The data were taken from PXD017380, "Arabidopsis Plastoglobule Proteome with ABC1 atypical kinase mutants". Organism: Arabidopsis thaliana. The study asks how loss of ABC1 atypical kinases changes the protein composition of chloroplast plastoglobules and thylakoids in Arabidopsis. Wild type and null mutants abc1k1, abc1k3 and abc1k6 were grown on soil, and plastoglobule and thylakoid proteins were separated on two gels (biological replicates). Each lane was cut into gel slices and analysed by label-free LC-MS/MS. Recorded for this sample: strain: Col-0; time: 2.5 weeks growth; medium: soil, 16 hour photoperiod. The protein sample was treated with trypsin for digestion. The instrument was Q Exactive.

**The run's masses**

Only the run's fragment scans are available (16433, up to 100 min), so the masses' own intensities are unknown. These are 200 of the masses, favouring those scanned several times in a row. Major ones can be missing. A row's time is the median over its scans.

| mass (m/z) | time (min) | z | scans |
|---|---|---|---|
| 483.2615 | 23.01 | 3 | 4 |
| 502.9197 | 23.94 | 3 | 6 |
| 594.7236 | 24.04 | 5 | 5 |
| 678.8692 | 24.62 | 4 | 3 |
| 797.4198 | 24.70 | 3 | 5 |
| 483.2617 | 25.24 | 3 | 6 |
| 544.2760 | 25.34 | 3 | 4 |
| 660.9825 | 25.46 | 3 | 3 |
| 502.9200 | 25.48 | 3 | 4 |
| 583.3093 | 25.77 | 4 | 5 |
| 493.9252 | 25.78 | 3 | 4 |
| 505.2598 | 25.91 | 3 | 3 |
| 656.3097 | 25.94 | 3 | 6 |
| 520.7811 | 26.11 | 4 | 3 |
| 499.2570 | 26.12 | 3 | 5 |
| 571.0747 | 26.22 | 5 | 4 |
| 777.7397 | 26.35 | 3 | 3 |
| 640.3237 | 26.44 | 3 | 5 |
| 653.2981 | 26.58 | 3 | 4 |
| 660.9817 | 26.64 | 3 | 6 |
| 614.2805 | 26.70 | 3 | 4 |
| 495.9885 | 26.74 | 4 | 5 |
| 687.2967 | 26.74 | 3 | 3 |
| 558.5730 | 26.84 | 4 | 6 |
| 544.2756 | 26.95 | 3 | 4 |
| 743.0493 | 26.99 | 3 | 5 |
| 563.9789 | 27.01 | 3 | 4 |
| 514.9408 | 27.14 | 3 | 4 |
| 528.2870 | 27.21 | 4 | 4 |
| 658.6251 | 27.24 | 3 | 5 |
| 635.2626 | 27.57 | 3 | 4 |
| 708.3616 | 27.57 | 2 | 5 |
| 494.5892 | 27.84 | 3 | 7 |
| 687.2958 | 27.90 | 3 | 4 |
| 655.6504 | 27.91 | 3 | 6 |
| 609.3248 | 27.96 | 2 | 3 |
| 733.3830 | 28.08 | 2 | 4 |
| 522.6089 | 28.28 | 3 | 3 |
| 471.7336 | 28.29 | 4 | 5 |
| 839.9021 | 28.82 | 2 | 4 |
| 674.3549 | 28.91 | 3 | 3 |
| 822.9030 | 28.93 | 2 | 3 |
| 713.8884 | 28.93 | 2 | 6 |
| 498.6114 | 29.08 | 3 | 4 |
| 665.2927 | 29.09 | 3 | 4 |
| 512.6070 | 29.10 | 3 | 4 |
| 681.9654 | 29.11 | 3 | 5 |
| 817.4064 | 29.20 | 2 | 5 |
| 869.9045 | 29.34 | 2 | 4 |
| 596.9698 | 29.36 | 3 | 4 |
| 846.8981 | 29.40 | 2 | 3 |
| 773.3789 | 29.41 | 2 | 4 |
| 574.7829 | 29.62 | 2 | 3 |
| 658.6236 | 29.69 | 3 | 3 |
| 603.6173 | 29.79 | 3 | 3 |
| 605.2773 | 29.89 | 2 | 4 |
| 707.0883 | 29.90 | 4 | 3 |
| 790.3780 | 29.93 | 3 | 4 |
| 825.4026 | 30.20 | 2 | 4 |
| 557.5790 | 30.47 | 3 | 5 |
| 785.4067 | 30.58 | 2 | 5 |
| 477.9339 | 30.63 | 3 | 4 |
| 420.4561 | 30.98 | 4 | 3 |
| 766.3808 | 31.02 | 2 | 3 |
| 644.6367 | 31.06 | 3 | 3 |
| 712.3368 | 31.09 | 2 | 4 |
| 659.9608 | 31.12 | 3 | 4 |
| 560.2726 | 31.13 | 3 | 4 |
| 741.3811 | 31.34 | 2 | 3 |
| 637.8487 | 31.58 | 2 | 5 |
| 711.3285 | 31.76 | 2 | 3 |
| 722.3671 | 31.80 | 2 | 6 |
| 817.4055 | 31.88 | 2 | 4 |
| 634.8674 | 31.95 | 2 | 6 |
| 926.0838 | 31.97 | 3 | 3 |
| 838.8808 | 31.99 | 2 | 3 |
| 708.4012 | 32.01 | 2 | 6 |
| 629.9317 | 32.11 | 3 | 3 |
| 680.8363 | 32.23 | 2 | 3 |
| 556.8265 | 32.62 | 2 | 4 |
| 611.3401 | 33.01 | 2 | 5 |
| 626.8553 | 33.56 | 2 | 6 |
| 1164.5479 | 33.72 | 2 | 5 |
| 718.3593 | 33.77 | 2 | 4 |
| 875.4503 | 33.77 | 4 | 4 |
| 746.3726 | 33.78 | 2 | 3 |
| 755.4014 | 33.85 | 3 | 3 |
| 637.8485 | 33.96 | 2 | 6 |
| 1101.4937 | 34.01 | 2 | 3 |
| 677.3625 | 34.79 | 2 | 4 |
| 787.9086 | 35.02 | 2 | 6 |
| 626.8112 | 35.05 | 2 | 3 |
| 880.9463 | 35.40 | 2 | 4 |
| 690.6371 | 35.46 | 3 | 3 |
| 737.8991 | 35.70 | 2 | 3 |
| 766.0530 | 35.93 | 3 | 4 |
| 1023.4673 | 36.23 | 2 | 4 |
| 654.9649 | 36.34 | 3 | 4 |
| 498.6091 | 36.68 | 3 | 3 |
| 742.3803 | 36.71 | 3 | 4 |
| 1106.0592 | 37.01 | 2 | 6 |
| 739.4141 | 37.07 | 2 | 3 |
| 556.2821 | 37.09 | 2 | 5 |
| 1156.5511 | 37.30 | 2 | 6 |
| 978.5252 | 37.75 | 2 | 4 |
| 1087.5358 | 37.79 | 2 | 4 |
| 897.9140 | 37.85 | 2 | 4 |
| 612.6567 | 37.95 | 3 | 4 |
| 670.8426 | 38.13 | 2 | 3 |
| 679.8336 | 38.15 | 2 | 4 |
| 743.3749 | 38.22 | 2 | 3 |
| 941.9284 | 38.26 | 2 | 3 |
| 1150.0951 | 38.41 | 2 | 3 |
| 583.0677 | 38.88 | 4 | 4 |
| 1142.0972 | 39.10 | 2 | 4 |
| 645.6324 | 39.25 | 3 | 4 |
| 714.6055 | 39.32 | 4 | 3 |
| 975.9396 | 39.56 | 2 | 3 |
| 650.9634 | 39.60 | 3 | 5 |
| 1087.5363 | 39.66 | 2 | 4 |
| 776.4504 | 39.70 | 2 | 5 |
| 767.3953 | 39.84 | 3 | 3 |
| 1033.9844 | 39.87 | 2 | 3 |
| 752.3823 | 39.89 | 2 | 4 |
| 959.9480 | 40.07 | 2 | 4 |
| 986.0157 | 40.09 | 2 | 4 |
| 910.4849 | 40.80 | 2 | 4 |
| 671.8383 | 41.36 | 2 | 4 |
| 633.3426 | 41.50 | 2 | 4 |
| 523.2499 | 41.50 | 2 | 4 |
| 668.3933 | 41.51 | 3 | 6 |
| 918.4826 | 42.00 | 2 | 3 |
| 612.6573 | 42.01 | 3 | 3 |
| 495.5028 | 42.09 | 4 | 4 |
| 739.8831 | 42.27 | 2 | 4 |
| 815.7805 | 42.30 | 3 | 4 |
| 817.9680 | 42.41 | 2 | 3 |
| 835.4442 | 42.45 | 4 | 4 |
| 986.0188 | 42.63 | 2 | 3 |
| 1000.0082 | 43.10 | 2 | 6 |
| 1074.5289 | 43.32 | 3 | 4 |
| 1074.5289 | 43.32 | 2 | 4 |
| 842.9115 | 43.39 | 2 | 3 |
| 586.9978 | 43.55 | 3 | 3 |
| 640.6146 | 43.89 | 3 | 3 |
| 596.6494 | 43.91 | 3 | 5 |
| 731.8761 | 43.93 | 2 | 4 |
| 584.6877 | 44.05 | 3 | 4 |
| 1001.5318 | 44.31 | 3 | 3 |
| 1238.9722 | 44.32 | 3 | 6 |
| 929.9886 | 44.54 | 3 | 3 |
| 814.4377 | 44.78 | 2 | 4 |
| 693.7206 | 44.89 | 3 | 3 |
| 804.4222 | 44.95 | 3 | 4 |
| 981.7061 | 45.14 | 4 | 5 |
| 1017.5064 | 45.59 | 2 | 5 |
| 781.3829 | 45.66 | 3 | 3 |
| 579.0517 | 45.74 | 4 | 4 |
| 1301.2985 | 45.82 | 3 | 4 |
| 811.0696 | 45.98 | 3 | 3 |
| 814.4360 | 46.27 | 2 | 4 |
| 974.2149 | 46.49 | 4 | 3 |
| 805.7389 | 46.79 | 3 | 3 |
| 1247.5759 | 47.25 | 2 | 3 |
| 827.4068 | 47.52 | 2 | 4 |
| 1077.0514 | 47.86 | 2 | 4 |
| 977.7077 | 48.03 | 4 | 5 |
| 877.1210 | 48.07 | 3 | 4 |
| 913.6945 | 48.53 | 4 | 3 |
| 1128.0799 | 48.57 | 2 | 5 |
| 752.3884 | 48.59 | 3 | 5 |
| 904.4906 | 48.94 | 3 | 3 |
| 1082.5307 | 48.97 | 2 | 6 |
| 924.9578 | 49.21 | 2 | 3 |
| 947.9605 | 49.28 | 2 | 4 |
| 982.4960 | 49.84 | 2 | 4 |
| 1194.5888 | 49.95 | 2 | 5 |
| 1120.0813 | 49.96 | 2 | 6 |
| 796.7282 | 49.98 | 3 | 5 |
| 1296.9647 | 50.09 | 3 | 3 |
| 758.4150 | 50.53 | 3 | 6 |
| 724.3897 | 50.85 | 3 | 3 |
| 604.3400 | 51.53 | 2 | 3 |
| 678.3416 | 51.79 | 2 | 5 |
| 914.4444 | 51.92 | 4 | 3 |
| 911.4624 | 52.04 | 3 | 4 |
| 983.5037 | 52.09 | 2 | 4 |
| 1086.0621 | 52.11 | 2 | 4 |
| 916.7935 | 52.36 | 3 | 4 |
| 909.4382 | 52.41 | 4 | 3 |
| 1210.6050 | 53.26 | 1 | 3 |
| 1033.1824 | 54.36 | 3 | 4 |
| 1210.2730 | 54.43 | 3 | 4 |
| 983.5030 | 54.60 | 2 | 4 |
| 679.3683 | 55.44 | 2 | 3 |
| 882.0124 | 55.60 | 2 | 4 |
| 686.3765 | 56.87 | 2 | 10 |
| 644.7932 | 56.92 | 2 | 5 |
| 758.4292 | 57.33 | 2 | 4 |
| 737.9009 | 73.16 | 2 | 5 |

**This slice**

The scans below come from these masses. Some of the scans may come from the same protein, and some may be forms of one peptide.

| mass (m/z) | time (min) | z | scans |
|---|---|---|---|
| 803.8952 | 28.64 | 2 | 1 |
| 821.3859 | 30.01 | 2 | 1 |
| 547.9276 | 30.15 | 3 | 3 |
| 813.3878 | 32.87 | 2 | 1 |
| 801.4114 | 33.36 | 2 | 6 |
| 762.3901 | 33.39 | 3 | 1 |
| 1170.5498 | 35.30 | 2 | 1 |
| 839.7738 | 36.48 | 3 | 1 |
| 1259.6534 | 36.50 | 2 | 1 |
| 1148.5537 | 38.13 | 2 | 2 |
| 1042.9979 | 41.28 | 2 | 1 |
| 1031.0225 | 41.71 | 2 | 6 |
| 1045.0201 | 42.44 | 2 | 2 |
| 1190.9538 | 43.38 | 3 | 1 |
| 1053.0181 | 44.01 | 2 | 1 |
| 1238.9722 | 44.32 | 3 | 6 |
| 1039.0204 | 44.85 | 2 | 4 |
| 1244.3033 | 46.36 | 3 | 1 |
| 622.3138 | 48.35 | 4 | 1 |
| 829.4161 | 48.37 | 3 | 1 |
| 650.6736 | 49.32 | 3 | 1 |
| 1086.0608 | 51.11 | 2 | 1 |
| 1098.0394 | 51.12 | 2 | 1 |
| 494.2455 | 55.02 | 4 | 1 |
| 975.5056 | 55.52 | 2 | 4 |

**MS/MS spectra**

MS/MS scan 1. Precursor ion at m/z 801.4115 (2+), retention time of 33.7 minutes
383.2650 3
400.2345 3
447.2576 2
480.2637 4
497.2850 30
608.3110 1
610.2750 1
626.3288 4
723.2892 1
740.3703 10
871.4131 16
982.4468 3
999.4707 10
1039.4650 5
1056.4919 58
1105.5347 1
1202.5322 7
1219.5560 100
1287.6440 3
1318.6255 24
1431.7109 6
Candidate peptides: {"VALVYGQMNEPPGAR": "99%"}
Protein: ATP synthase subunit beta, chloroplastic (atpB, P19366)
Fragment ions:
| m/z | ion |
|---|---|
| 383.2650 | b4 |
| 400.2345 | y4 |
| 497.2850 | y5 |
| 608.3110 | y6-18 |
| 626.3288 | y6 |
| 740.3703 | y7 |
| 871.4131 | y8 |
| 982.4468 | y9-17 |
| 999.4707 | y9 |
| 1039.4650 | y10-17 |
| 1056.4919 | y10 |
| 1105.5347 | b10 |
| 1202.5322 | y11-17 |
| 1219.5560 | y11 |
| 1318.6255 | y12 |
| 1431.7109 | y13 |

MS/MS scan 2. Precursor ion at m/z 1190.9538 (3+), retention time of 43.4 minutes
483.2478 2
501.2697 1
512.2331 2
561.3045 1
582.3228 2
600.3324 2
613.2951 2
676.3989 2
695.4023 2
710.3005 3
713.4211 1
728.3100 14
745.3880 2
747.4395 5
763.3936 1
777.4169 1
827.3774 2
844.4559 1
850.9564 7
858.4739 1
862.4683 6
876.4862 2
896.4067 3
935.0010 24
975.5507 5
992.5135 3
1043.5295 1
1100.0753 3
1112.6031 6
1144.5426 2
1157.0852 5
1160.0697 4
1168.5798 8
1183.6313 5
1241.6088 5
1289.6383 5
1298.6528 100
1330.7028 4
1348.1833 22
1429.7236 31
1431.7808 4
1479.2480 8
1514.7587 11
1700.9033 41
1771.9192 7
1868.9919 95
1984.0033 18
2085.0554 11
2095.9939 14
Candidate peptides: {"ITSIQAVYVPADDLTDPAPATTFAHLDATTVLSR": "99%"}
Protein: ATP synthase subunit beta, chloroplastic (atpB, P19366)
Fragment ions:
| m/z | ion |
|---|---|
| 512.2331 | internal PADDL |
| 676.3989 | y6 |
| 695.4023 | b7-18 |
| 713.4211 | b7 |
| 747.4395 | y7 |
| 844.4559 | y8-18 |
| 850.9564 | y16^2 |
| 858.4739 | b8-18 |
| 862.4683 | y8 |
| 876.4862 | b8 |
| 935.0010 | y18^2 |
| 975.5507 | b9 |
| 992.5135 | y19^2 |
| 1112.6031 | y10 |
| 1157.0852 | y22^2 |
| 1183.6313 | y11 |
| 1241.6088 | y24-17^2 |
| 1289.6383 | b25-18^2 |
| 1298.6528 | b25^2 |
| 1330.7028 | y12 |
| 1348.1833 | y26^2 |
| 1429.7236 | y27^2 |
| 1431.7808 | y13 |
| 1479.2480 | y28^2 |
| 1514.7587 | y29^2 |
| 1700.9033 | y16 |
| 1771.9192 | y17 |
| 1868.9919 | y18 |
| 1984.0033 | y19 |
| 2085.0554 | y20 |

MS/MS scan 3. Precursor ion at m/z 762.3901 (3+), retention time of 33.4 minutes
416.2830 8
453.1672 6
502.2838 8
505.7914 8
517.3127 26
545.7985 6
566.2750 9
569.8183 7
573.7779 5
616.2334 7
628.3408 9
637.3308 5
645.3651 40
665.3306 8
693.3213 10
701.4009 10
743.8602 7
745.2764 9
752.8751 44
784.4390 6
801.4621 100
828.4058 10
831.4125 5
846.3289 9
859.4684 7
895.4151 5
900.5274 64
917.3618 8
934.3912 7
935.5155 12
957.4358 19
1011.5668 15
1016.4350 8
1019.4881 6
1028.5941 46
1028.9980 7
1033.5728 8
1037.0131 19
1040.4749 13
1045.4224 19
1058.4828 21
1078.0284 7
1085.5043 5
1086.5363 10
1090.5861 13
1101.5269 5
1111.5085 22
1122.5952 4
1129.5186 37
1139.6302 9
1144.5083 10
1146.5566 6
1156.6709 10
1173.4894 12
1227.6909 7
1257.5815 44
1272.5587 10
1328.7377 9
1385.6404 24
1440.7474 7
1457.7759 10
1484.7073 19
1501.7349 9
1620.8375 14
Candidate peptides: {"IVGEEHYETAQQVK(fo)QTLQR": "90%"}
Protein: ATP synthase subunit beta, chloroplastic (atpB, P19366)
Fragment ions:
| m/z | ion |
|---|---|
| 505.7914 | y8-18^2 |
| 517.3127 | y4 |
| 569.8183 | y9-18^2 |
| 628.3408 | y5-17 |
| 637.3308 | a6 |
| 645.3651 | y5 |
| 665.3306 | b6 |
| 693.3213 | b12^2 |
| 784.4390 | y6-17 |
| 801.4621 | y6 |
| 900.5274 | y7 |
| 957.4358 | b8 |
| 1011.5668 | y8-17 |
| 1028.5941 | y8 |
| 1037.0131 | y17^2 |
| 1040.4749 | b9-18 |
| 1058.4828 | b9 |
| 1078.0284 | y18-17^2 |
| 1086.5363 | y18^2 |
| 1101.5269 | a10 |
| 1111.5085 | b10-18 |
| 1129.5186 | b10 |
| 1139.6302 | y9-17 |
| 1227.6909 | y10 |
| 1257.5815 | b11 |
| 1328.7377 | y11 |
| 1385.6404 | b12 |
| 1440.7474 | y12-17 |
| 1457.7759 | y12 |
| 1484.7073 | b13 |
| 1620.8375 | y13 |

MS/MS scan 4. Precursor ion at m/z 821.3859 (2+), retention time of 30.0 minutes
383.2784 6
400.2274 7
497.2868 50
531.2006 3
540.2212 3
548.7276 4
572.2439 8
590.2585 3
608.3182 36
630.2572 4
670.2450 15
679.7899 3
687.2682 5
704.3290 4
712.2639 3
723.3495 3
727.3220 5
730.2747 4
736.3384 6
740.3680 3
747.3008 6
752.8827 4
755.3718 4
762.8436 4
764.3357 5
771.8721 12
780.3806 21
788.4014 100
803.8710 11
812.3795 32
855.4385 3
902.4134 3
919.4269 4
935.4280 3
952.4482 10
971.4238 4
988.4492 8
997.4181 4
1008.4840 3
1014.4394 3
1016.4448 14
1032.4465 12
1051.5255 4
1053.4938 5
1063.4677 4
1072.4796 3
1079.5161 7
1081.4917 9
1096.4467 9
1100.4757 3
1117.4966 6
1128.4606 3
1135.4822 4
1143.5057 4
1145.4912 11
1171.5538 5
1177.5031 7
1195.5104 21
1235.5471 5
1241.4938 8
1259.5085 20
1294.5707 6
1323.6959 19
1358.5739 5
Candidate peptides: not identified

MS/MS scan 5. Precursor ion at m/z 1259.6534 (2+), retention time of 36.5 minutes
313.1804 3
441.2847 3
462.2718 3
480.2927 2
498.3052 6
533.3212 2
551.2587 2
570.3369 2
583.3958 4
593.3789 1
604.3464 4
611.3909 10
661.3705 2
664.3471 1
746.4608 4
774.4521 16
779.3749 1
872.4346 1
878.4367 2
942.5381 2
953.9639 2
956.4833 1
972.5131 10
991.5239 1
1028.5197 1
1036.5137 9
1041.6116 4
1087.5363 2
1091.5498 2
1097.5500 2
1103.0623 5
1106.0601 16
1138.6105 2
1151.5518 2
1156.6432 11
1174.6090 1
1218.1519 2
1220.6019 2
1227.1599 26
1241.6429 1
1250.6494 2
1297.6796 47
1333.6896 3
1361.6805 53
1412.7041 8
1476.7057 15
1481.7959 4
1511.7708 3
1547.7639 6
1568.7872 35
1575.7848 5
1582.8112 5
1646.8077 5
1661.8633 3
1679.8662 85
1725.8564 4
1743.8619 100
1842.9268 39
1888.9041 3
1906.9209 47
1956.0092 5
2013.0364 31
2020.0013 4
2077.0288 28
Candidate peptides: {"GLAAKGIYPAVDPLDSTSTM(ox)LQPR at M+1": "85%"}
Protein: ATP synthase subunit beta, chloroplastic (atpB, P19366)
Fragment ions:
| m/z | ion |
|---|---|
| 441.2847 | b5 |
| 462.2718 | internal KGIY |
| 480.2927 | b6-18 |
| 498.3052 | b6 |
| 583.3958 | a7 |
| 593.3789 | b7-18 |
| 611.3909 | b7 |
| 746.4608 | a8 |
| 774.4521 | b8 |
| 779.3749 | y14-18^2 |
| 872.4346 | y16^2 |
| 942.5381 | b10 |
| 953.9639 | y17^2 |
| 972.5131 | y9-64 |
| 1036.5137 | y9 |
| 1041.6116 | b11 |
| 1087.5363 | y10-64 |
| 1103.0623 | y20^2 |
| 1138.6105 | b12-18 |
| 1151.5518 | y10 |
| 1156.6432 | b12 |
| 1227.1599 | precursor-64^2 |
| 1250.6494 | precursor-17^2 |
| 1297.6796 | y12-64 |
| 1361.6805 | y12 |
| 1412.7041 | y13-64 |
| 1476.7057 | y13 |
| 1481.7959 | b15 |
| 1511.7708 | y14-64 |
| 1575.7848 | y14 |
| 1582.8112 | y15-64 |
| 1646.8077 | y15 |
| 1679.8662 | y16-64 |
| 1725.8564 | y16-18 |
| 1743.8619 | y16 |
| 1842.9268 | y17-64 |
| 1888.9041 | y17-18 |
| 1906.9209 | y17 |
| 1956.0092 | y18-64 |
| 2013.0364 | y19-64 |
| 2020.0013 | y18 |
| 2077.0288 | y19 |

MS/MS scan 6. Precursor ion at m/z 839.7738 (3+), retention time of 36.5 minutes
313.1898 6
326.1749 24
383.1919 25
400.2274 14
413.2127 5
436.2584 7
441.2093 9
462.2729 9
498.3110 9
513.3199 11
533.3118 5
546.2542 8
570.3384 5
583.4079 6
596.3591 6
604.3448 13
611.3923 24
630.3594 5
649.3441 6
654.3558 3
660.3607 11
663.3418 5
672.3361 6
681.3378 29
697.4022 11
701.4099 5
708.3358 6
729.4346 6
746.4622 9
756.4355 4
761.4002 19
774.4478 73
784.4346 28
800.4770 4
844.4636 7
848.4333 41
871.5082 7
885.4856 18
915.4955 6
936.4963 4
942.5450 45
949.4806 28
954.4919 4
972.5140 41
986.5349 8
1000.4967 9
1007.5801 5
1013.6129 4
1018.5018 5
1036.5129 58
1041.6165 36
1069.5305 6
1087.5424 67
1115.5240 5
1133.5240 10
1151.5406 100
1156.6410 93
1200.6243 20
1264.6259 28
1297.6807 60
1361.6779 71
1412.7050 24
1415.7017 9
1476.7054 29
Candidate peptides: {"GLAAKGIYPAVDPLDSTSTM(ox)LQPR": "99%"}
Protein: ATP synthase subunit beta, chloroplastic (atpB, P19366)
Fragment ions:
| m/z | ion |
|---|---|
| 313.1898 | b4 |
| 326.1749 | internal DPL |
| 383.1919 | internal PAVD |
| 400.2274 | y3 |
| 436.2584 | b9^2 |
| 462.2729 | internal KGIY |
| 498.3110 | b6 |
| 513.3199 | y4 |
| 611.3923 | b7 |
| 649.3441 | y12-64^2 |
| 672.3361 | y12-18^2 |
| 681.3378 | y12^2 |
| 697.4022 | y6-64 |
| 746.4622 | a8 |
| 761.4002 | y6 |
| 774.4478 | b8 |
| 784.4346 | y7-64 |
| 848.4333 | y7 |
| 871.5082 | b9 |
| 885.4856 | y8-64 |
| 942.5450 | b10 |
| 949.4806 | y8 |
| 972.5140 | y9-64 |
| 1013.6129 | a11 |
| 1018.5018 | y9-18 |
| 1036.5129 | y9 |
| 1041.6165 | b11 |
| 1087.5424 | y10-64 |
| 1133.5240 | y10-18 |
| 1151.5406 | y10 |
| 1156.6410 | b12 |
| 1200.6243 | y11-64 |
| 1264.6259 | y11 |
| 1297.6807 | y12-64 |
| 1361.6779 | y12 |
| 1412.7050 | y13-64 |
| 1476.7054 | y13 |

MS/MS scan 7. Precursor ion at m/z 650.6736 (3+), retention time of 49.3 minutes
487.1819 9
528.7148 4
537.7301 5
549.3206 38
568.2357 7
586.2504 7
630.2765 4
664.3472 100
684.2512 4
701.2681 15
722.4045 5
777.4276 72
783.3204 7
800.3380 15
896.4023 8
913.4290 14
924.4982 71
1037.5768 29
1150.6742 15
Candidate peptides: {"DVNEQDVLLFIDNIFR": "99%"}
Protein: ATP synthase subunit beta, chloroplastic (atpB, P19366)
Fragment ions:
| m/z | ion |
|---|---|
| 487.1819 | internal NEQD |
| 549.3206 | y4 |
| 568.2357 | b5-18 |
| 586.2504 | b5 |
| 664.3472 | y5 |
| 684.2512 | b6-17 |
| 701.2681 | b6 |
| 777.4276 | y6 |
| 783.3204 | b7-17 |
| 800.3380 | b7 |
| 896.4023 | b8-17 |
| 913.4290 | b8 |
| 924.4982 | y7 |
| 1037.5768 | y8 |
| 1150.6742 | y9 |

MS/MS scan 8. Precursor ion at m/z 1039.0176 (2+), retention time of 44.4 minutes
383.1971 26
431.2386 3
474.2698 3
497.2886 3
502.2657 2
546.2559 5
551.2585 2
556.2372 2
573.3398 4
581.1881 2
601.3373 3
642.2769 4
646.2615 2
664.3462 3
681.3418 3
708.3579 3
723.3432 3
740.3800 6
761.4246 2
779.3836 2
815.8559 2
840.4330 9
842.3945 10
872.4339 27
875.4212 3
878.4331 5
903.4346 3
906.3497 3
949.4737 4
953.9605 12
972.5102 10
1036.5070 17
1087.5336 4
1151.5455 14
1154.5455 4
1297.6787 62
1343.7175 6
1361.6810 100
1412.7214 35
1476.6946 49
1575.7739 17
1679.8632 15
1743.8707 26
Relative to scan 6, the neutral mass is about 440.28 Da lighter. The peaks in common include that scan's y8, y9, y10, y12, y12^2 and y13. Shifted by that mass: that scan's b10 to 502.2657 (b5 here), b11 to 601.3373 (b6 here).
Candidate peptides: {"GIYPAVDPLDSTSTM(ox)LQPR": "90%"}
Protein: ATP synthase subunit beta, chloroplastic (atpB, P19366)
Fragment ions:
| m/z | ion |
|---|---|
| 383.1971 | y3-17 |
| 474.2698 | a5 |
| 502.2657 | b5 |
| 573.3398 | a6 |
| 601.3373 | b6 |
| 681.3418 | y12^2 |
| 779.3836 | y14-18^2 |
| 840.4330 | y16-64^2 |
| 872.4339 | y16^2 |
| 949.4737 | y8 |
| 953.9605 | y17^2 |
| 972.5102 | y9-64 |
| 1036.5070 | y9 |
| 1087.5336 | y10-64 |
| 1151.5455 | y10 |
| 1297.6787 | y12-64 |
| 1361.6810 | y12 |
| 1476.6946 | y13 |
| 1575.7739 | y14 |
| 1679.8632 | y16-64 |
| 1743.8707 | y16 |

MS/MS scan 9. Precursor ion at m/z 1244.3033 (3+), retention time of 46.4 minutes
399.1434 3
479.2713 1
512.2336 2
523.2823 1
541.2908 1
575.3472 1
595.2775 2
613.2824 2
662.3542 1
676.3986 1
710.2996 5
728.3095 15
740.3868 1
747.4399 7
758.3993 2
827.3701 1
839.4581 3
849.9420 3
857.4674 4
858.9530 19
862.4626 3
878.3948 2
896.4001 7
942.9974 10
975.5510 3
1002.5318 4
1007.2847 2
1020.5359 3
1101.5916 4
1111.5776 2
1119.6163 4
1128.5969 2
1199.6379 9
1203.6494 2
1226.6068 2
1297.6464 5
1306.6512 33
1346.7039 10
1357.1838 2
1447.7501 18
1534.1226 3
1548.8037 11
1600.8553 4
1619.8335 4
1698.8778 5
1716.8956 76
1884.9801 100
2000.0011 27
Compared with scan 2, this peptide measures about 160.05 Da heavier. Shared peaks include scan 2's y6, y7 and y8.
Candidate peptides: {"GSITSIQAVYVPADDLTDPAPATTFAH(ox)LDATTVLSR": "90%"}
Protein: ATP synthase subunit beta, chloroplastic (atpB, P19366)
Fragment ions:
| m/z | ion |
|---|---|
| 479.2713 | y9-18^2 |
| 512.2336 | internal PADDL |
| 541.2908 | b6-18 |
| 575.3472 | y5 |
| 613.2824 | internal PADDLT |
| 676.3986 | y6 |
| 740.3868 | b8-18 |
| 747.4399 | y7 |
| 758.3993 | b8 |
| 839.4581 | b9-18 |
| 849.9420 | y16-18^2 |
| 857.4674 | b9 |
| 858.9530 | y16^2 |
| 862.4626 | y8 |
| 942.9974 | y18^2 |
| 975.5510 | y9 |
| 1002.5318 | b10-18 |
| 1020.5359 | b10 |
| 1101.5916 | b11-18 |
| 1111.5776 | y10-17 |
| 1119.6163 | b11 |
| 1128.5969 | y10 |
| 1199.6379 | y11 |
| 1297.6464 | y25-18^2 |
| 1306.6512 | y25^2 |
| 1346.7039 | y12 |
| 1447.7501 | y13 |
| 1548.8037 | y14 |
| 1619.8335 | y15 |
| 1698.8778 | y16-18 |
| 1716.8956 | y16 |
| 1884.9801 | y18 |
| 2000.0011 | y19 |

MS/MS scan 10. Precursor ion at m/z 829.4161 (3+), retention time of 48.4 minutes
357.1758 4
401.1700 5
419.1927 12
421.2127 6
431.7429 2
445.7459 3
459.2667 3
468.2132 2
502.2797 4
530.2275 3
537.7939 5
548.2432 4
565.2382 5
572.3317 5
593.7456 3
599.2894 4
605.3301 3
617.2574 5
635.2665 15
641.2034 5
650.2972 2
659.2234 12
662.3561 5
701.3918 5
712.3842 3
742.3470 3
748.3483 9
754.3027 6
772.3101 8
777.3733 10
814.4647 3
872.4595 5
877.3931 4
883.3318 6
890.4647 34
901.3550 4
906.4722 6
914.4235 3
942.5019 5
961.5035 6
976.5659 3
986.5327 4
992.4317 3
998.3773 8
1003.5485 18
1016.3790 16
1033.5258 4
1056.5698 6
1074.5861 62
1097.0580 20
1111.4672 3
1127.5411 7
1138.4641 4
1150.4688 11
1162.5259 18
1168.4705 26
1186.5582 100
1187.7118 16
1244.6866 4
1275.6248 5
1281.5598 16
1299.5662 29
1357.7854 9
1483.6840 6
Candidate peptides: {"YKELQDIIAILGLDELSEEDR + an aluminium ion in place of three protons (+23.958 Da) (site open)": "90%"}
Protein: ATP synthase subunit beta, chloroplastic (atpB, P19366)
Fragment ions:
| m/z | ion |
|---|---|
| 357.1758 | internal LQD |
| 419.1927 | y3 |
| 421.2127 | b3 |
| 502.2797 | b8^2 |
| 530.2275 | y4-18 |
| 537.7939 | b9^2 |
| 565.2382 | y9^2 |
| 593.7456 | y10^2 |
| 617.2574 | y5-18 |
| 635.2665 | y5 |
| 650.2972 | y11^2 |
| 662.3561 | b5 |
| 742.3470 | y13^2 |
| 748.3483 | y6 |
| 777.3733 | b6 |
| 872.4595 | b7-18 |
| 877.3931 | y7 |
| 890.4647 | b7 |
| 961.5035 | b17-17^2 |
| 986.5327 | b8-17 |
| 998.3773 | y8-18 |
| 1003.5485 | b8 |
| 1016.3790 | y8 |
| 1033.5258 | y18^2 |
| 1056.5698 | b9-18 |
| 1074.5861 | b9 |
| 1111.4672 | y9-18 |
| 1168.4705 | y10-18 |
| 1281.5598 | y11-18 |
| 1299.5662 | y11 |
| 1357.7854 | b12 |
| 1483.6840 | y13 |

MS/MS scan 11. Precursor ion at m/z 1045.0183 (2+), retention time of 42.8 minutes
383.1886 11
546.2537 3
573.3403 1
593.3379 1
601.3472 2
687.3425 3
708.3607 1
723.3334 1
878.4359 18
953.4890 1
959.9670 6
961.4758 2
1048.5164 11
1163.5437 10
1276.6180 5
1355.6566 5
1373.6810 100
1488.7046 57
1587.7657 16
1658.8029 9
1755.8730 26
Candidate peptides: {"GIYPAVDPLDSTS(fo)TMLQPR": "40%", "GIYPAVDPLDSTST(fo)MLQPR": "20%", "GIYPAVDPLDST(fo)STMLQPR": "20%"}
Protein: ATP synthase subunit beta, chloroplastic (atpB, P19366)
Fragment ions for the leading candidate:
| m/z | ion |
|---|---|
| 687.3425 | y12^2 |
| 878.4359 | y16^2 |
| 959.9670 | y17^2 |
| 961.4758 | y8 |
| 1048.5164 | y9 |
| 1163.5437 | y10 |
| 1276.6180 | y11 |
| 1355.6566 | y12-18 |
| 1373.6810 | y12 |
| 1488.7046 | y13 |
| 1587.7657 | y14 |
| 1658.8029 | y15 |
| 1755.8730 | y16 |

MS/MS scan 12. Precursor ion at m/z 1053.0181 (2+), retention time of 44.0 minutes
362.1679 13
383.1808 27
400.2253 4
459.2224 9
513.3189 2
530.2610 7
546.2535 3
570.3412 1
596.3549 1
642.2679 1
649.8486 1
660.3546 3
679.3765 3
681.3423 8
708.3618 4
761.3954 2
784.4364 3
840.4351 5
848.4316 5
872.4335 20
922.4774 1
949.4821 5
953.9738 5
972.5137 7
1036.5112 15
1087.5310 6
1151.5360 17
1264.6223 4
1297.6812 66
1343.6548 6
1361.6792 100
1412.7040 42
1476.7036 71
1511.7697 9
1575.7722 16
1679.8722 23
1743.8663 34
Relative to scan 8, the neutral mass is about 28.00 Da heavier. Recurring here: scan 8's y10, y12, y12^2, y13, y14, y16, y16^2 and y17^2. Shifted by that mass: that scan's b5 to 530.2610.
Candidate peptides: {"(fo)-GIYPAVDPLDSTSTM(ox)LQPR": "85%"}
Protein: ATP synthase subunit beta, chloroplastic (atpB, P19366)
Fragment ions:
| m/z | ion |
|---|---|
| 362.1679 | b3 |
| 400.2253 | y3 |
| 459.2224 | b4 |
| 513.3189 | y4 |
| 530.2610 | b5 |
| 596.3549 | y5-64 |
| 660.3546 | y5 |
| 681.3423 | y12^2 |
| 761.3954 | y6 |
| 784.4364 | y7-64 |
| 840.4351 | y16-64^2 |
| 848.4316 | y7 |
| 872.4335 | y16^2 |
| 949.4821 | y8 |
| 953.9738 | y17^2 |
| 972.5137 | y9-64 |
| 1036.5112 | y9 |
| 1151.5360 | y10 |
| 1264.6223 | y11 |
| 1297.6812 | y12-64 |
| 1343.6548 | y12-18 |
| 1361.6792 | y12 |
| 1412.7040 | y13-64 |
| 1476.7036 | y13 |
| 1511.7697 | y14-64 |
| 1575.7722 | y14 |
| 1679.8722 | y16-64 |
| 1743.8663 | y16 |

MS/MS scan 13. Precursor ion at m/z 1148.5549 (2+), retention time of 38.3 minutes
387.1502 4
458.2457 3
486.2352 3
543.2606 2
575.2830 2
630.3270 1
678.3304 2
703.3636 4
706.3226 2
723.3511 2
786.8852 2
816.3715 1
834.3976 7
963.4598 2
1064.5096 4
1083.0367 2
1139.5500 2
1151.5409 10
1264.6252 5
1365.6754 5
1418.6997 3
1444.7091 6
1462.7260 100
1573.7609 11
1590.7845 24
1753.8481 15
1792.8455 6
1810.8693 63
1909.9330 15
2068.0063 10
Candidate peptides: {"MPSAVGYQPTLSTEMGTLQER": "99%"}
Protein: ATP synthase subunit beta, chloroplastic (atpB, P19366)
Fragment ions:
| m/z | ion |
|---|---|
| 458.2457 | a5 |
| 486.2352 | b5 |
| 543.2606 | b6 |
| 575.2830 | internal PSAVGY |
| 678.3304 | a7 |
| 706.3226 | b7 |
| 723.3511 | y13-17^2 |
| 786.8852 | y14-18^2 |
| 816.3715 | b8-18 |
| 963.4598 | y8 |
| 1064.5096 | y9 |
| 1083.0367 | y20^2 |
| 1139.5500 | precursor-18^2 |
| 1151.5409 | y10 |
| 1264.6252 | y11 |
| 1365.6754 | y12 |
| 1444.7091 | y13-18 |
| 1462.7260 | y13 |
| 1573.7609 | y14-17 |
| 1590.7845 | y14 |
| 1753.8481 | y15 |
| 1792.8455 | y16-18 |
| 1810.8693 | y16 |
| 1909.9330 | y17 |
| 2068.0063 | y19 |

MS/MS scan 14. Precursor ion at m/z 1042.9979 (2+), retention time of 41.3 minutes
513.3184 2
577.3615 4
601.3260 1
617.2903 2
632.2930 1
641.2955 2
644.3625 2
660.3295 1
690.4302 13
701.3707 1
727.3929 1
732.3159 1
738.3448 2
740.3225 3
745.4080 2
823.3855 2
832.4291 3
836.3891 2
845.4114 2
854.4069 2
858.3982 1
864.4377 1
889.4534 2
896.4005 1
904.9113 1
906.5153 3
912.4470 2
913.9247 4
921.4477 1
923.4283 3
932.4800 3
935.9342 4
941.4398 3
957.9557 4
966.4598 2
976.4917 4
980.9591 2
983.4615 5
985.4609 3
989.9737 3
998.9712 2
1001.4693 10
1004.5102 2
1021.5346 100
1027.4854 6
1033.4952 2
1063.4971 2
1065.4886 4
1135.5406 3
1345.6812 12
Candidate peptides: {"GIYPAVDPLDSTSTMLQPR, carrying an aluminium ion in place of three protons (+23.958 Da) at an undetermined site": "40%"}
Protein: ATP synthase subunit beta, chloroplastic (atpB, P19366), if the peptide is right
Fragment ions:
| m/z | ion |
|---|---|
| 513.3184 | y4 |
| 601.3260 | b6 |
| 644.3625 | y5 |
| 727.3929 | y6-18 |
| 740.3225 | b7 |
| 745.4080 | y6 |
| 832.4291 | y7 |
| 957.9557 | y17^2 |
| 1065.4886 | b10 |
| 1135.5406 | y10 |
| 1345.6812 | y12 |

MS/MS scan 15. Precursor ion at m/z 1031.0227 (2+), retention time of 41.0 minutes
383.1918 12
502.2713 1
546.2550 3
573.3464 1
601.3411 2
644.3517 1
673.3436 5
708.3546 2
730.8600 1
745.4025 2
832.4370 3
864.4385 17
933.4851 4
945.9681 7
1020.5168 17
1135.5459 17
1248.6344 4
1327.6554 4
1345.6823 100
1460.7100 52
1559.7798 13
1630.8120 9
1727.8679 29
Relative to scan 8, the neutral mass is about 15.99 Da lighter. Shared peaks include that scan's b5 and b6. Shifted by that mass, divided by the ion's charge: that scan's y8 to 933.4851, y9 to 1020.5168, y10 to 1135.5459, y12 to 1345.6823, y12^2 to 673.3436.
Candidate peptides: {"GIYPAVDPLDSTSTMLQPR": "99%"}
Protein: ATP synthase subunit beta, chloroplastic (atpB, P19366)
Fragment ions:
| m/z | ion |
|---|---|
| 383.1918 | internal PAVD |
| 502.2713 | b5 |
| 601.3411 | b6 |
| 644.3517 | y5 |
| 673.3436 | y12^2 |
| 730.8600 | y13^2 |
| 745.4025 | y6 |
| 832.4370 | y7 |
| 864.4385 | y16^2 |
| 933.4851 | y8 |
| 945.9681 | y17^2 |
| 1020.5168 | y9 |
| 1135.5459 | y10 |
| 1248.6344 | y11 |
| 1345.6823 | y12 |
| 1460.7100 | y13 |
| 1559.7798 | y14 |
| 1630.8120 | y15 |
| 1727.8679 | y16 |

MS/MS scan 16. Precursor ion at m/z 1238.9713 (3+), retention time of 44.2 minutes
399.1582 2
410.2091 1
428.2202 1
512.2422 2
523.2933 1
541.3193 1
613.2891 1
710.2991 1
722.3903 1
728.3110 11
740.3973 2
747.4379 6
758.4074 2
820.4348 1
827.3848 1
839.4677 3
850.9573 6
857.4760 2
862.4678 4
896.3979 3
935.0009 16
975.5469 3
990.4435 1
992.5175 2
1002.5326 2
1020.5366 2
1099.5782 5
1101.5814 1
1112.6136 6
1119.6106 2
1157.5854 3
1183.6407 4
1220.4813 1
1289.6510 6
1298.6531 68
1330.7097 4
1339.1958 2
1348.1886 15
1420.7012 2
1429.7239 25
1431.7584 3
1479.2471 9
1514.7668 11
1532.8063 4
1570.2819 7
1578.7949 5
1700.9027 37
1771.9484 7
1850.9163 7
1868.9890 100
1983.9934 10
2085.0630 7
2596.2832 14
Against scan 9, this peptide measures about 16.00 Da lighter. The peaks in common include that scan's b8, b9, b10, b11, y7, y8 and y9. Moved by the same mass: scan 9's y10 to 1112.6136, y11 to 1183.6407, y12 to 1330.7097, y13 to 1431.7584, y14 to 1532.8063.
Candidate peptides: {"GSITSIQAVYVPADDLTDPAPATTFAHLDATTVLSR": "99%"}
Protein: ATP synthase subunit beta, chloroplastic (atpB, P19366)
Fragment ions:
| m/z | ion |
|---|---|
| 428.2202 | b5-18 |
| 740.3973 | b8-18 |
| 747.4379 | y7 |
| 758.4074 | b8 |
| 839.4677 | b9-18 |
| 850.9573 | y16^2 |
| 857.4760 | b9 |
| 862.4678 | y8 |
| 935.0009 | y18^2 |
| 975.5469 | y9 |
| 992.5175 | y19^2 |
| 1002.5326 | b10-18 |
| 1020.5366 | b10 |
| 1099.5782 | y21^2 |
| 1101.5814 | b11-18 |
| 1112.6136 | y10 |
| 1119.6106 | b11 |
| 1183.6407 | y11 |
| 1289.6510 | y25-18^2 |
| 1298.6531 | y25^2 |
| 1330.7097 | y12 |
| 1339.1958 | y26-18^2 |
| 1348.1886 | y26^2 |
| 1420.7012 | y27-18^2 |
| 1429.7239 | y27^2 |
| 1431.7584 | y13 |
| 1479.2471 | y28^2 |
| 1514.7668 | y29^2 |
| 1532.8063 | y14 |
| 1570.2819 | y30-17^2 |
| 1578.7949 | y30^2 |
| 1700.9027 | y16 |
| 1771.9484 | y17 |
| 1868.9890 | y18 |
| 1983.9934 | y19 |
| 2085.0630 | y20 |
| 2596.2832 | y25 |

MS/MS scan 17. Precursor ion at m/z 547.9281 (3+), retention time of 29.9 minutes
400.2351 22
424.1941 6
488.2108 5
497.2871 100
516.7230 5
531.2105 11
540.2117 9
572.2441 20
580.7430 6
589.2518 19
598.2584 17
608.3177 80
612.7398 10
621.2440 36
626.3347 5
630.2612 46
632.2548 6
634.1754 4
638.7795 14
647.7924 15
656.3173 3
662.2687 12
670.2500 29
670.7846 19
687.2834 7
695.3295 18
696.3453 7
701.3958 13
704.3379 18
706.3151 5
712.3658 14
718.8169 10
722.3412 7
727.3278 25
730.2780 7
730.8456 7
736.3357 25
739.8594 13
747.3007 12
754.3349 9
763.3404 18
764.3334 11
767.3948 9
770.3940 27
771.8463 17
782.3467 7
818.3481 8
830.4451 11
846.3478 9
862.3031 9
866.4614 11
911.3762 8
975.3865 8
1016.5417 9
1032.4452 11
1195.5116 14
Against scan 1, the neutral mass is about 39.95 Da heavier. Recurring here: that scan's y4 and y5. Moved by the same mass: that scan's y8 to 911.3762.
Candidate peptides: {"VALVYGQM(ox)NEPPGAR plus an aluminium ion in place of three protons (+23.958 Da), site not determined": "90%"}
Protein: ATP synthase subunit beta, chloroplastic (atpB, P19366)
Fragment ions:
| m/z | ion |
|---|---|
| 400.2351 | y4 |
| 497.2871 | y5 |
| 540.2117 | y10-17^2 |
| 598.2584 | y11-64^2 |
| 621.2440 | y11-18^2 |
| 630.2612 | y11^2 |
| 670.7846 | y12-18^2 |
| 704.3379 | y13-64^2 |
| 727.3278 | y13-18^2 |
| 736.3357 | y13^2 |
| 739.8594 | y14-64^2 |
| 747.3007 | y7-17 |
| 763.3404 | y14-17^2 |
| 764.3334 | y7 |
| 771.8463 | y14^2 |
| 911.3762 | y8 |
| 1032.4452 | y10-64 |
| 1195.5116 | y11-64 |

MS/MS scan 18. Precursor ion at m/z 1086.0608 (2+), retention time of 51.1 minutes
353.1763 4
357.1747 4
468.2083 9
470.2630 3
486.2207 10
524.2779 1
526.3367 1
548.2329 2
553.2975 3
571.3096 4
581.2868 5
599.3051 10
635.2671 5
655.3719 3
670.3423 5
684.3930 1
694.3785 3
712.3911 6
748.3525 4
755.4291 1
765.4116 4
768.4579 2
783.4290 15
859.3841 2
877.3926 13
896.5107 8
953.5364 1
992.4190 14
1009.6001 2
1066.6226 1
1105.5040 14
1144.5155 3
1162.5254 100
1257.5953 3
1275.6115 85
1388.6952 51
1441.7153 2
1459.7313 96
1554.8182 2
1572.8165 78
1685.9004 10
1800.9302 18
Relative to scan 10, the neutral mass is about 315.12 Da lighter. The peaks in common include that scan's y5, y6 and y7.
Candidate peptides: {"ELQDIIAILGLDELSEEDR": "99%"}
Protein: ATP synthase subunit beta, chloroplastic (atpB, P19366)
Fragment ions:
| m/z | ion |
|---|---|
| 468.2083 | b4-18 |
| 470.2630 | internal LQDI |
| 486.2207 | b4 |
| 548.2329 | y4 |
| 571.3096 | a5 |
| 599.3051 | b5 |
| 635.2671 | y5 |
| 684.3930 | a6 |
| 694.3785 | b6-18 |
| 712.3911 | b6 |
| 748.3525 | y6 |
| 755.4291 | a7 |
| 765.4116 | b7-18 |
| 783.4290 | b7 |
| 859.3841 | y7-18 |
| 877.3926 | y7 |
| 896.5107 | b8 |
| 992.4190 | y8 |
| 1009.6001 | b9 |
| 1066.6226 | b10 |
| 1105.5040 | y9 |
| 1144.5155 | y10-18 |
| 1162.5254 | y10 |
| 1257.5953 | y11-18 |
| 1275.6115 | y11 |
| 1388.6952 | y12 |
| 1441.7153 | y13-18 |
| 1459.7313 | y13 |
| 1554.8182 | y14-18 |
| 1572.8165 | y14 |
| 1685.9004 | y15 |
| 1800.9302 | y16 |

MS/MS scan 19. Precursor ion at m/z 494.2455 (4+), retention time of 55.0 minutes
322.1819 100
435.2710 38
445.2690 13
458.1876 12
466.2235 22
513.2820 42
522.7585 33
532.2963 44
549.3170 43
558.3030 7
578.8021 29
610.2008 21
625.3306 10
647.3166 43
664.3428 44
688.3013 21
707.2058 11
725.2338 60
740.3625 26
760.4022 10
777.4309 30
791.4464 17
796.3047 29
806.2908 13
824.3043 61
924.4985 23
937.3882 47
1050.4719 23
Compared with scan 7, this peptide measures about 23.95 Da heavier. Shared peaks include that scan's y4, y5, y6 and y7. Shifted by that mass: that scan's b5 to 610.2008, b6 to 725.2338, b7 to 824.3043, b8 to 937.3882.
Candidate peptides: {"DVNEQDVLLFIDNIFR + an aluminium ion in place of three protons (+23.958 Da) (site open)": "90%"}
Protein: ATP synthase subunit beta, chloroplastic (atpB, P19366)
Fragment ions:
| m/z | ion |
|---|---|
| 435.2710 | y3 |
| 549.3170 | y4 |
| 610.2008 | b5 |
| 647.3166 | y5-17 |
| 664.3428 | y5 |
| 725.2338 | b6 |
| 760.4022 | y6-17 |
| 777.4309 | y6 |
| 796.3047 | a7 |
| 806.2908 | b7-18 |
| 824.3043 | b7 |
| 924.4985 | y7 |
| 937.3882 | b8 |
| 1050.4719 | b9 |

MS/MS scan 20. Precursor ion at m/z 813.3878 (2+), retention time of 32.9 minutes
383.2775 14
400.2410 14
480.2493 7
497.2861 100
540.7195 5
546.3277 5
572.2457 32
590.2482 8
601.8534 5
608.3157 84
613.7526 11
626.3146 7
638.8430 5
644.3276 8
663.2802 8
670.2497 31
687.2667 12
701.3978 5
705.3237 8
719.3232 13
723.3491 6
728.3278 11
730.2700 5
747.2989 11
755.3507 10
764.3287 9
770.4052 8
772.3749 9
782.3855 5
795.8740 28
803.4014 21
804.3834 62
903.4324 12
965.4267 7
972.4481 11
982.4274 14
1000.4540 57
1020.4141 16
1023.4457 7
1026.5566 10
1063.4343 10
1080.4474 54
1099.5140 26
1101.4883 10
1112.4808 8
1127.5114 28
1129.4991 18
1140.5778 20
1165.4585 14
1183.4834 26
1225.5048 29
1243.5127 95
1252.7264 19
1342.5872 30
Candidate peptides: no reliable match

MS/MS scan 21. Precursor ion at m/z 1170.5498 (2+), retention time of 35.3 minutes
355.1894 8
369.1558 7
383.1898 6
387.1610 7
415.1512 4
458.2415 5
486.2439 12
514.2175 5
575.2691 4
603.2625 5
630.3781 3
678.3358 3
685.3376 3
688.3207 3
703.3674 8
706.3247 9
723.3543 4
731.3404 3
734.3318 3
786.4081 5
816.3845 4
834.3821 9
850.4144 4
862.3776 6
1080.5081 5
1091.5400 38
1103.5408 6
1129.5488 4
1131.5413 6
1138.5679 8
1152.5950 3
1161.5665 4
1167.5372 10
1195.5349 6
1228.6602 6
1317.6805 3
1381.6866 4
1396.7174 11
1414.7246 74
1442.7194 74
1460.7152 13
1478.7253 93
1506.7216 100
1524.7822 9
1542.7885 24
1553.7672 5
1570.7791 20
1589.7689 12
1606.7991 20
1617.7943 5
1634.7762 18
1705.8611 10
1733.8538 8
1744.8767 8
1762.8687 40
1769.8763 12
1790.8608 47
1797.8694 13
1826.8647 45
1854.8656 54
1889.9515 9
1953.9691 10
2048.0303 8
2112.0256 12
Candidate peptides: {"MPSAVGYQPTLS(fo)TEM(ox)GTLQER": "20%", "MPSAVGYQPT(fo)LSTEM(ox)GTLQER": "10%"}
Protein: ATP synthase subunit beta, chloroplastic (atpB, P19366), if the peptide is right
Fragment ions for the leading candidate:
| m/z | ion |
|---|---|
| 369.1558 | b4-18 |
| 486.2439 | b5 |
| 678.3358 | a7 |
| 688.3207 | b7-18 |
| 703.3674 | y6 |
| 706.3247 | b7 |
| 816.3845 | b8-18 |
| 834.3821 | b8 |
| 850.4144 | y7 |
| 1080.5081 | y9 |
| 1131.5413 | y10-64 |
| 1195.5349 | y10 |
| 1442.7194 | y13-64 |
| 1506.7216 | y13 |
| 1570.7791 | y14-64 |
| 1634.7762 | y14 |
| 1733.8538 | y15-64 |
| 1790.8608 | y16-64 |
| 1797.8694 | y15 |
| 1854.8656 | y16 |
| 2112.0256 | y19 |

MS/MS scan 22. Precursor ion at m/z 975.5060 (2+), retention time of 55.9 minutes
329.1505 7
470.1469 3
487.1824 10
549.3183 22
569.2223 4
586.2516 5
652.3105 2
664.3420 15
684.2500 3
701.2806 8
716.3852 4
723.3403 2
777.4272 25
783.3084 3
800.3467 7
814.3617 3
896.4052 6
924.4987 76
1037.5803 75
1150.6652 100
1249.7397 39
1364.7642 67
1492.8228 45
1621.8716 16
The same neutral mass as scan 7, at another charge, but 7 min later. The peaks in common include that scan's b6, b7, y4, y5, y6, y7, y8 and y9.
Candidate peptides: {"DVNEQDVLLFIDNIFR": "99%"}
Protein: ATP synthase subunit beta, chloroplastic (atpB, P19366)
Fragment ions:
| m/z | ion |
|---|---|
| 329.1505 | b3 |
| 487.1824 | internal NEQD |
| 549.3183 | y4 |
| 569.2223 | b5-17 |
| 586.2516 | b5 |
| 664.3420 | y5 |
| 684.2500 | b6-17 |
| 701.2806 | b6 |
| 777.4272 | y6 |
| 783.3084 | b7-17 |
| 800.3467 | b7 |
| 896.4052 | b8-17 |
| 924.4987 | y7 |
| 1037.5803 | y8 |
| 1150.6652 | y9 |
| 1249.7397 | y10 |
| 1364.7642 | y11 |
| 1492.8228 | y12 |
| 1621.8716 | y13 |

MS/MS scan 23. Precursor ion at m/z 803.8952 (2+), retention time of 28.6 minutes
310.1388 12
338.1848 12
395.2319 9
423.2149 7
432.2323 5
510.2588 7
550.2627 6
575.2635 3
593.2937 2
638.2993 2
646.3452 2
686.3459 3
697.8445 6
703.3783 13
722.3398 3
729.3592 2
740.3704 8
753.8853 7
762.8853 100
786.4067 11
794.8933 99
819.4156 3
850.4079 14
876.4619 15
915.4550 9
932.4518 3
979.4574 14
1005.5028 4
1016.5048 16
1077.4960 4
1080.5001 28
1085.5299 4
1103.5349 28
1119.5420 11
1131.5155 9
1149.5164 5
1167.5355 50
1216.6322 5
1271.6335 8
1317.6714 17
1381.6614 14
Candidate peptides: {"QPTLSTEM(ox)GTLQER": "99%"}
Protein: ATP synthase subunit beta, chloroplastic (atpB, P19366)
Fragment ions:
| m/z | ion |
|---|---|
| 310.1388 | b3-17 |
| 510.2588 | b5-17 |
| 575.2635 | y10-18^2 |
| 646.3452 | y5 |
| 686.3459 | y6-17 |
| 703.3783 | y6 |
| 786.4067 | y7-64 |
| 794.8933 | precursor-18^2 |
| 850.4079 | y7 |
| 915.4550 | y8-64 |
| 979.4574 | y8 |
| 1016.5048 | y9-64 |
| 1080.5001 | y9 |
| 1103.5349 | y10-64 |
| 1149.5164 | y10-18 |
| 1167.5355 | y10 |
| 1317.6714 | y12-64 |
| 1381.6614 | y12 |

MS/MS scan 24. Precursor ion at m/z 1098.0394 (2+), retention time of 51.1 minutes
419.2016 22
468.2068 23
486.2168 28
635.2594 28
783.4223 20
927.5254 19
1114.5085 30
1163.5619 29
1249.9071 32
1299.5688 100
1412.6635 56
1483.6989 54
Candidate peptides: {"ELQDIIAILGLDELSEEDR with an aluminium ion in place of three protons (+23.958 Da) (unlocalised)": "40%"}
Protein: ATP synthase subunit beta, chloroplastic (atpB, P19366), if the peptide is right
Fragment ions:
| m/z | ion |
|---|---|
| 468.2068 | b4-18 |
| 486.2168 | b4 |
| 635.2594 | y5 |
| 783.4223 | b7 |
| 1299.5688 | y11 |
| 1412.6635 | y12 |
| 1483.6989 | y13 |

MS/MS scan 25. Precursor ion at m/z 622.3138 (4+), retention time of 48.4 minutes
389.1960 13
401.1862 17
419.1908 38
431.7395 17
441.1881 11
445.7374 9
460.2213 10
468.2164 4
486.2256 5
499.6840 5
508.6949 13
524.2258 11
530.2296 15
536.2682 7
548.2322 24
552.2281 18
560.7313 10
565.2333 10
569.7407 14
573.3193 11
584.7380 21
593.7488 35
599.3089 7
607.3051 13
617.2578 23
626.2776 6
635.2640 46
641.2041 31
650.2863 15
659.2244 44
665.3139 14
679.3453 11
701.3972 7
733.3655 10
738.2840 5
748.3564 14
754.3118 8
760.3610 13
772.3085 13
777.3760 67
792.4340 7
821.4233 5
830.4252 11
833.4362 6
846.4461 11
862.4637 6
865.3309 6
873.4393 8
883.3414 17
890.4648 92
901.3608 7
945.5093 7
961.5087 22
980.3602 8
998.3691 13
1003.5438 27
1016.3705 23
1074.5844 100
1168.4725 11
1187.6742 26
Same neutral mass as scan 10, in a different charge state and at about the same time. A modification may sit on another residue here, which would move the fragments between the two sites. Shared peaks include scan 10's b9, y3, y5, y6, y8, y9^2, y10^2 and y11^2.
Candidate peptides: {"YKELQDIIAILGLDELSEEDR with an aluminium ion in place of three protons (+23.958 Da); the site is not settled": "90%"}
Protein: ATP synthase subunit beta, chloroplastic (atpB, P19366)
Fragment ions:
| m/z | ion |
|---|---|
| 389.1960 | b6^2 |
| 419.1908 | y3 |
| 445.7374 | b7^2 |
| 499.6840 | y8-18^2 |
| 508.6949 | y8^2 |
| 530.2296 | y4-18 |
| 548.2322 | y4 |
| 565.2333 | y9^2 |
| 584.7380 | y10-18^2 |
| 593.7488 | y10^2 |
| 617.2578 | y5-18 |
| 635.2640 | y5 |
| 650.2863 | y11^2 |
| 748.3564 | y6 |
| 760.3610 | b6-17 |
| 777.3760 | b6 |
| 862.4637 | a7 |
| 873.4393 | b7-17 |
| 883.3414 | y7-18 |
| 890.4648 | b7 |
| 901.3608 | y7 |
| 961.5087 | b17-17^2 |
| 998.3691 | y8-18 |
| 1003.5438 | b8 |
| 1016.3705 | y8 |
| 1074.5844 | b9 |
| 1168.4725 | y10-18 |
| 1187.6742 | b10 |

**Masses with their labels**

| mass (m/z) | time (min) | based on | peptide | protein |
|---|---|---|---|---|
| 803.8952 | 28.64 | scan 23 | QPTLSTEM(ox)GTLQER | atpB |
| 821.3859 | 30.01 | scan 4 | unknown | - |
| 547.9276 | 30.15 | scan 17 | VALVYGQM(ox)NEPPGAR, carrying an aluminium ion in place of three protons (+23.958 Da) at an undetermined site | atpB |
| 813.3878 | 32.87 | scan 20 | unknown | - |
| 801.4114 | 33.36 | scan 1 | VALVYGQMNEPPGAR | atpB |
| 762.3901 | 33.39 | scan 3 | IVGEEHYETAQQVK(fo)QTLQR | atpB |
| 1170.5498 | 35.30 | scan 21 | MPSAVGYQPTLS(fo)TEM(ox)GTLQER (only a guess) | atpB, if the peptide is right |
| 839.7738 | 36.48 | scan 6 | GLAAKGIYPAVDPLDSTSTM(ox)LQPR | atpB |
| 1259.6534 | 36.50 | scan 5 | GLAAKGIYPAVDPLDSTSTM(ox)LQPR at M+1 | atpB |
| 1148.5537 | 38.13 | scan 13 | MPSAVGYQPTLSTEMGTLQER | atpB |
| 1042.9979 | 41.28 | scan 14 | GIYPAVDPLDSTSTMLQPR with an aluminium ion in place of three protons (+23.958 Da); the site is not settled (only a guess) | atpB, if the peptide is right |
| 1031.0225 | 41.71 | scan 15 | GIYPAVDPLDSTSTMLQPR | atpB |
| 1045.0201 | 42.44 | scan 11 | GIYPAVDPLDSTS(fo)TMLQPR (site uncertain) | atpB |
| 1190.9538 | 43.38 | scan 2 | ITSIQAVYVPADDLTDPAPATTFAHLDATTVLSR | atpB |
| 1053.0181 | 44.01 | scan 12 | (fo)-GIYPAVDPLDSTSTM(ox)LQPR | atpB |
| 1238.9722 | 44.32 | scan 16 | GSITSIQAVYVPADDLTDPAPATTFAHLDATTVLSR | atpB |
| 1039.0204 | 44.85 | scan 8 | GIYPAVDPLDSTSTM(ox)LQPR | atpB |
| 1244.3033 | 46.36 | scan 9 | GSITSIQAVYVPADDLTDPAPATTFAH(ox)LDATTVLSR | atpB |
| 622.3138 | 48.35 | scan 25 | YKELQDIIAILGLDELSEEDR and an aluminium ion in place of three protons (+23.958 Da), position not fixed by the fragments | atpB |
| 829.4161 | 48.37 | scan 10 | YKELQDIIAILGLDELSEEDR with an aluminium ion in place of three protons (+23.958 Da) (unlocalised) | atpB |
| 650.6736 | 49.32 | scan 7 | DVNEQDVLLFIDNIFR | atpB |
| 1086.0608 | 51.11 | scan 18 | ELQDIIAILGLDELSEEDR | atpB |
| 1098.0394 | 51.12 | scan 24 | ELQDIIAILGLDELSEEDR + an aluminium ion in place of three protons (+23.958 Da) (site open) (only a guess) | atpB, if the peptide is right |
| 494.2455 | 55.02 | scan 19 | DVNEQDVLLFIDNIFR plus an aluminium ion in place of three protons (+23.958 Da), site not determined | atpB |
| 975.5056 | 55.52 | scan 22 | DVNEQDVLLFIDNIFR | atpB |

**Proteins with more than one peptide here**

- Scans 1, 2, 3, 5, 6, 7, 8, 9, 10, 11, 12, 13, 15, 16, 17, 18, 19, 22, 23 and 25: 11 peptides of ATP synthase subunit beta, chloroplastic (atpB, P19366). These scans cover residues 232-246, 262-277, 292-312 and 319-418 of its 498 residues. Scans 14, 21 and 24 may belong here too.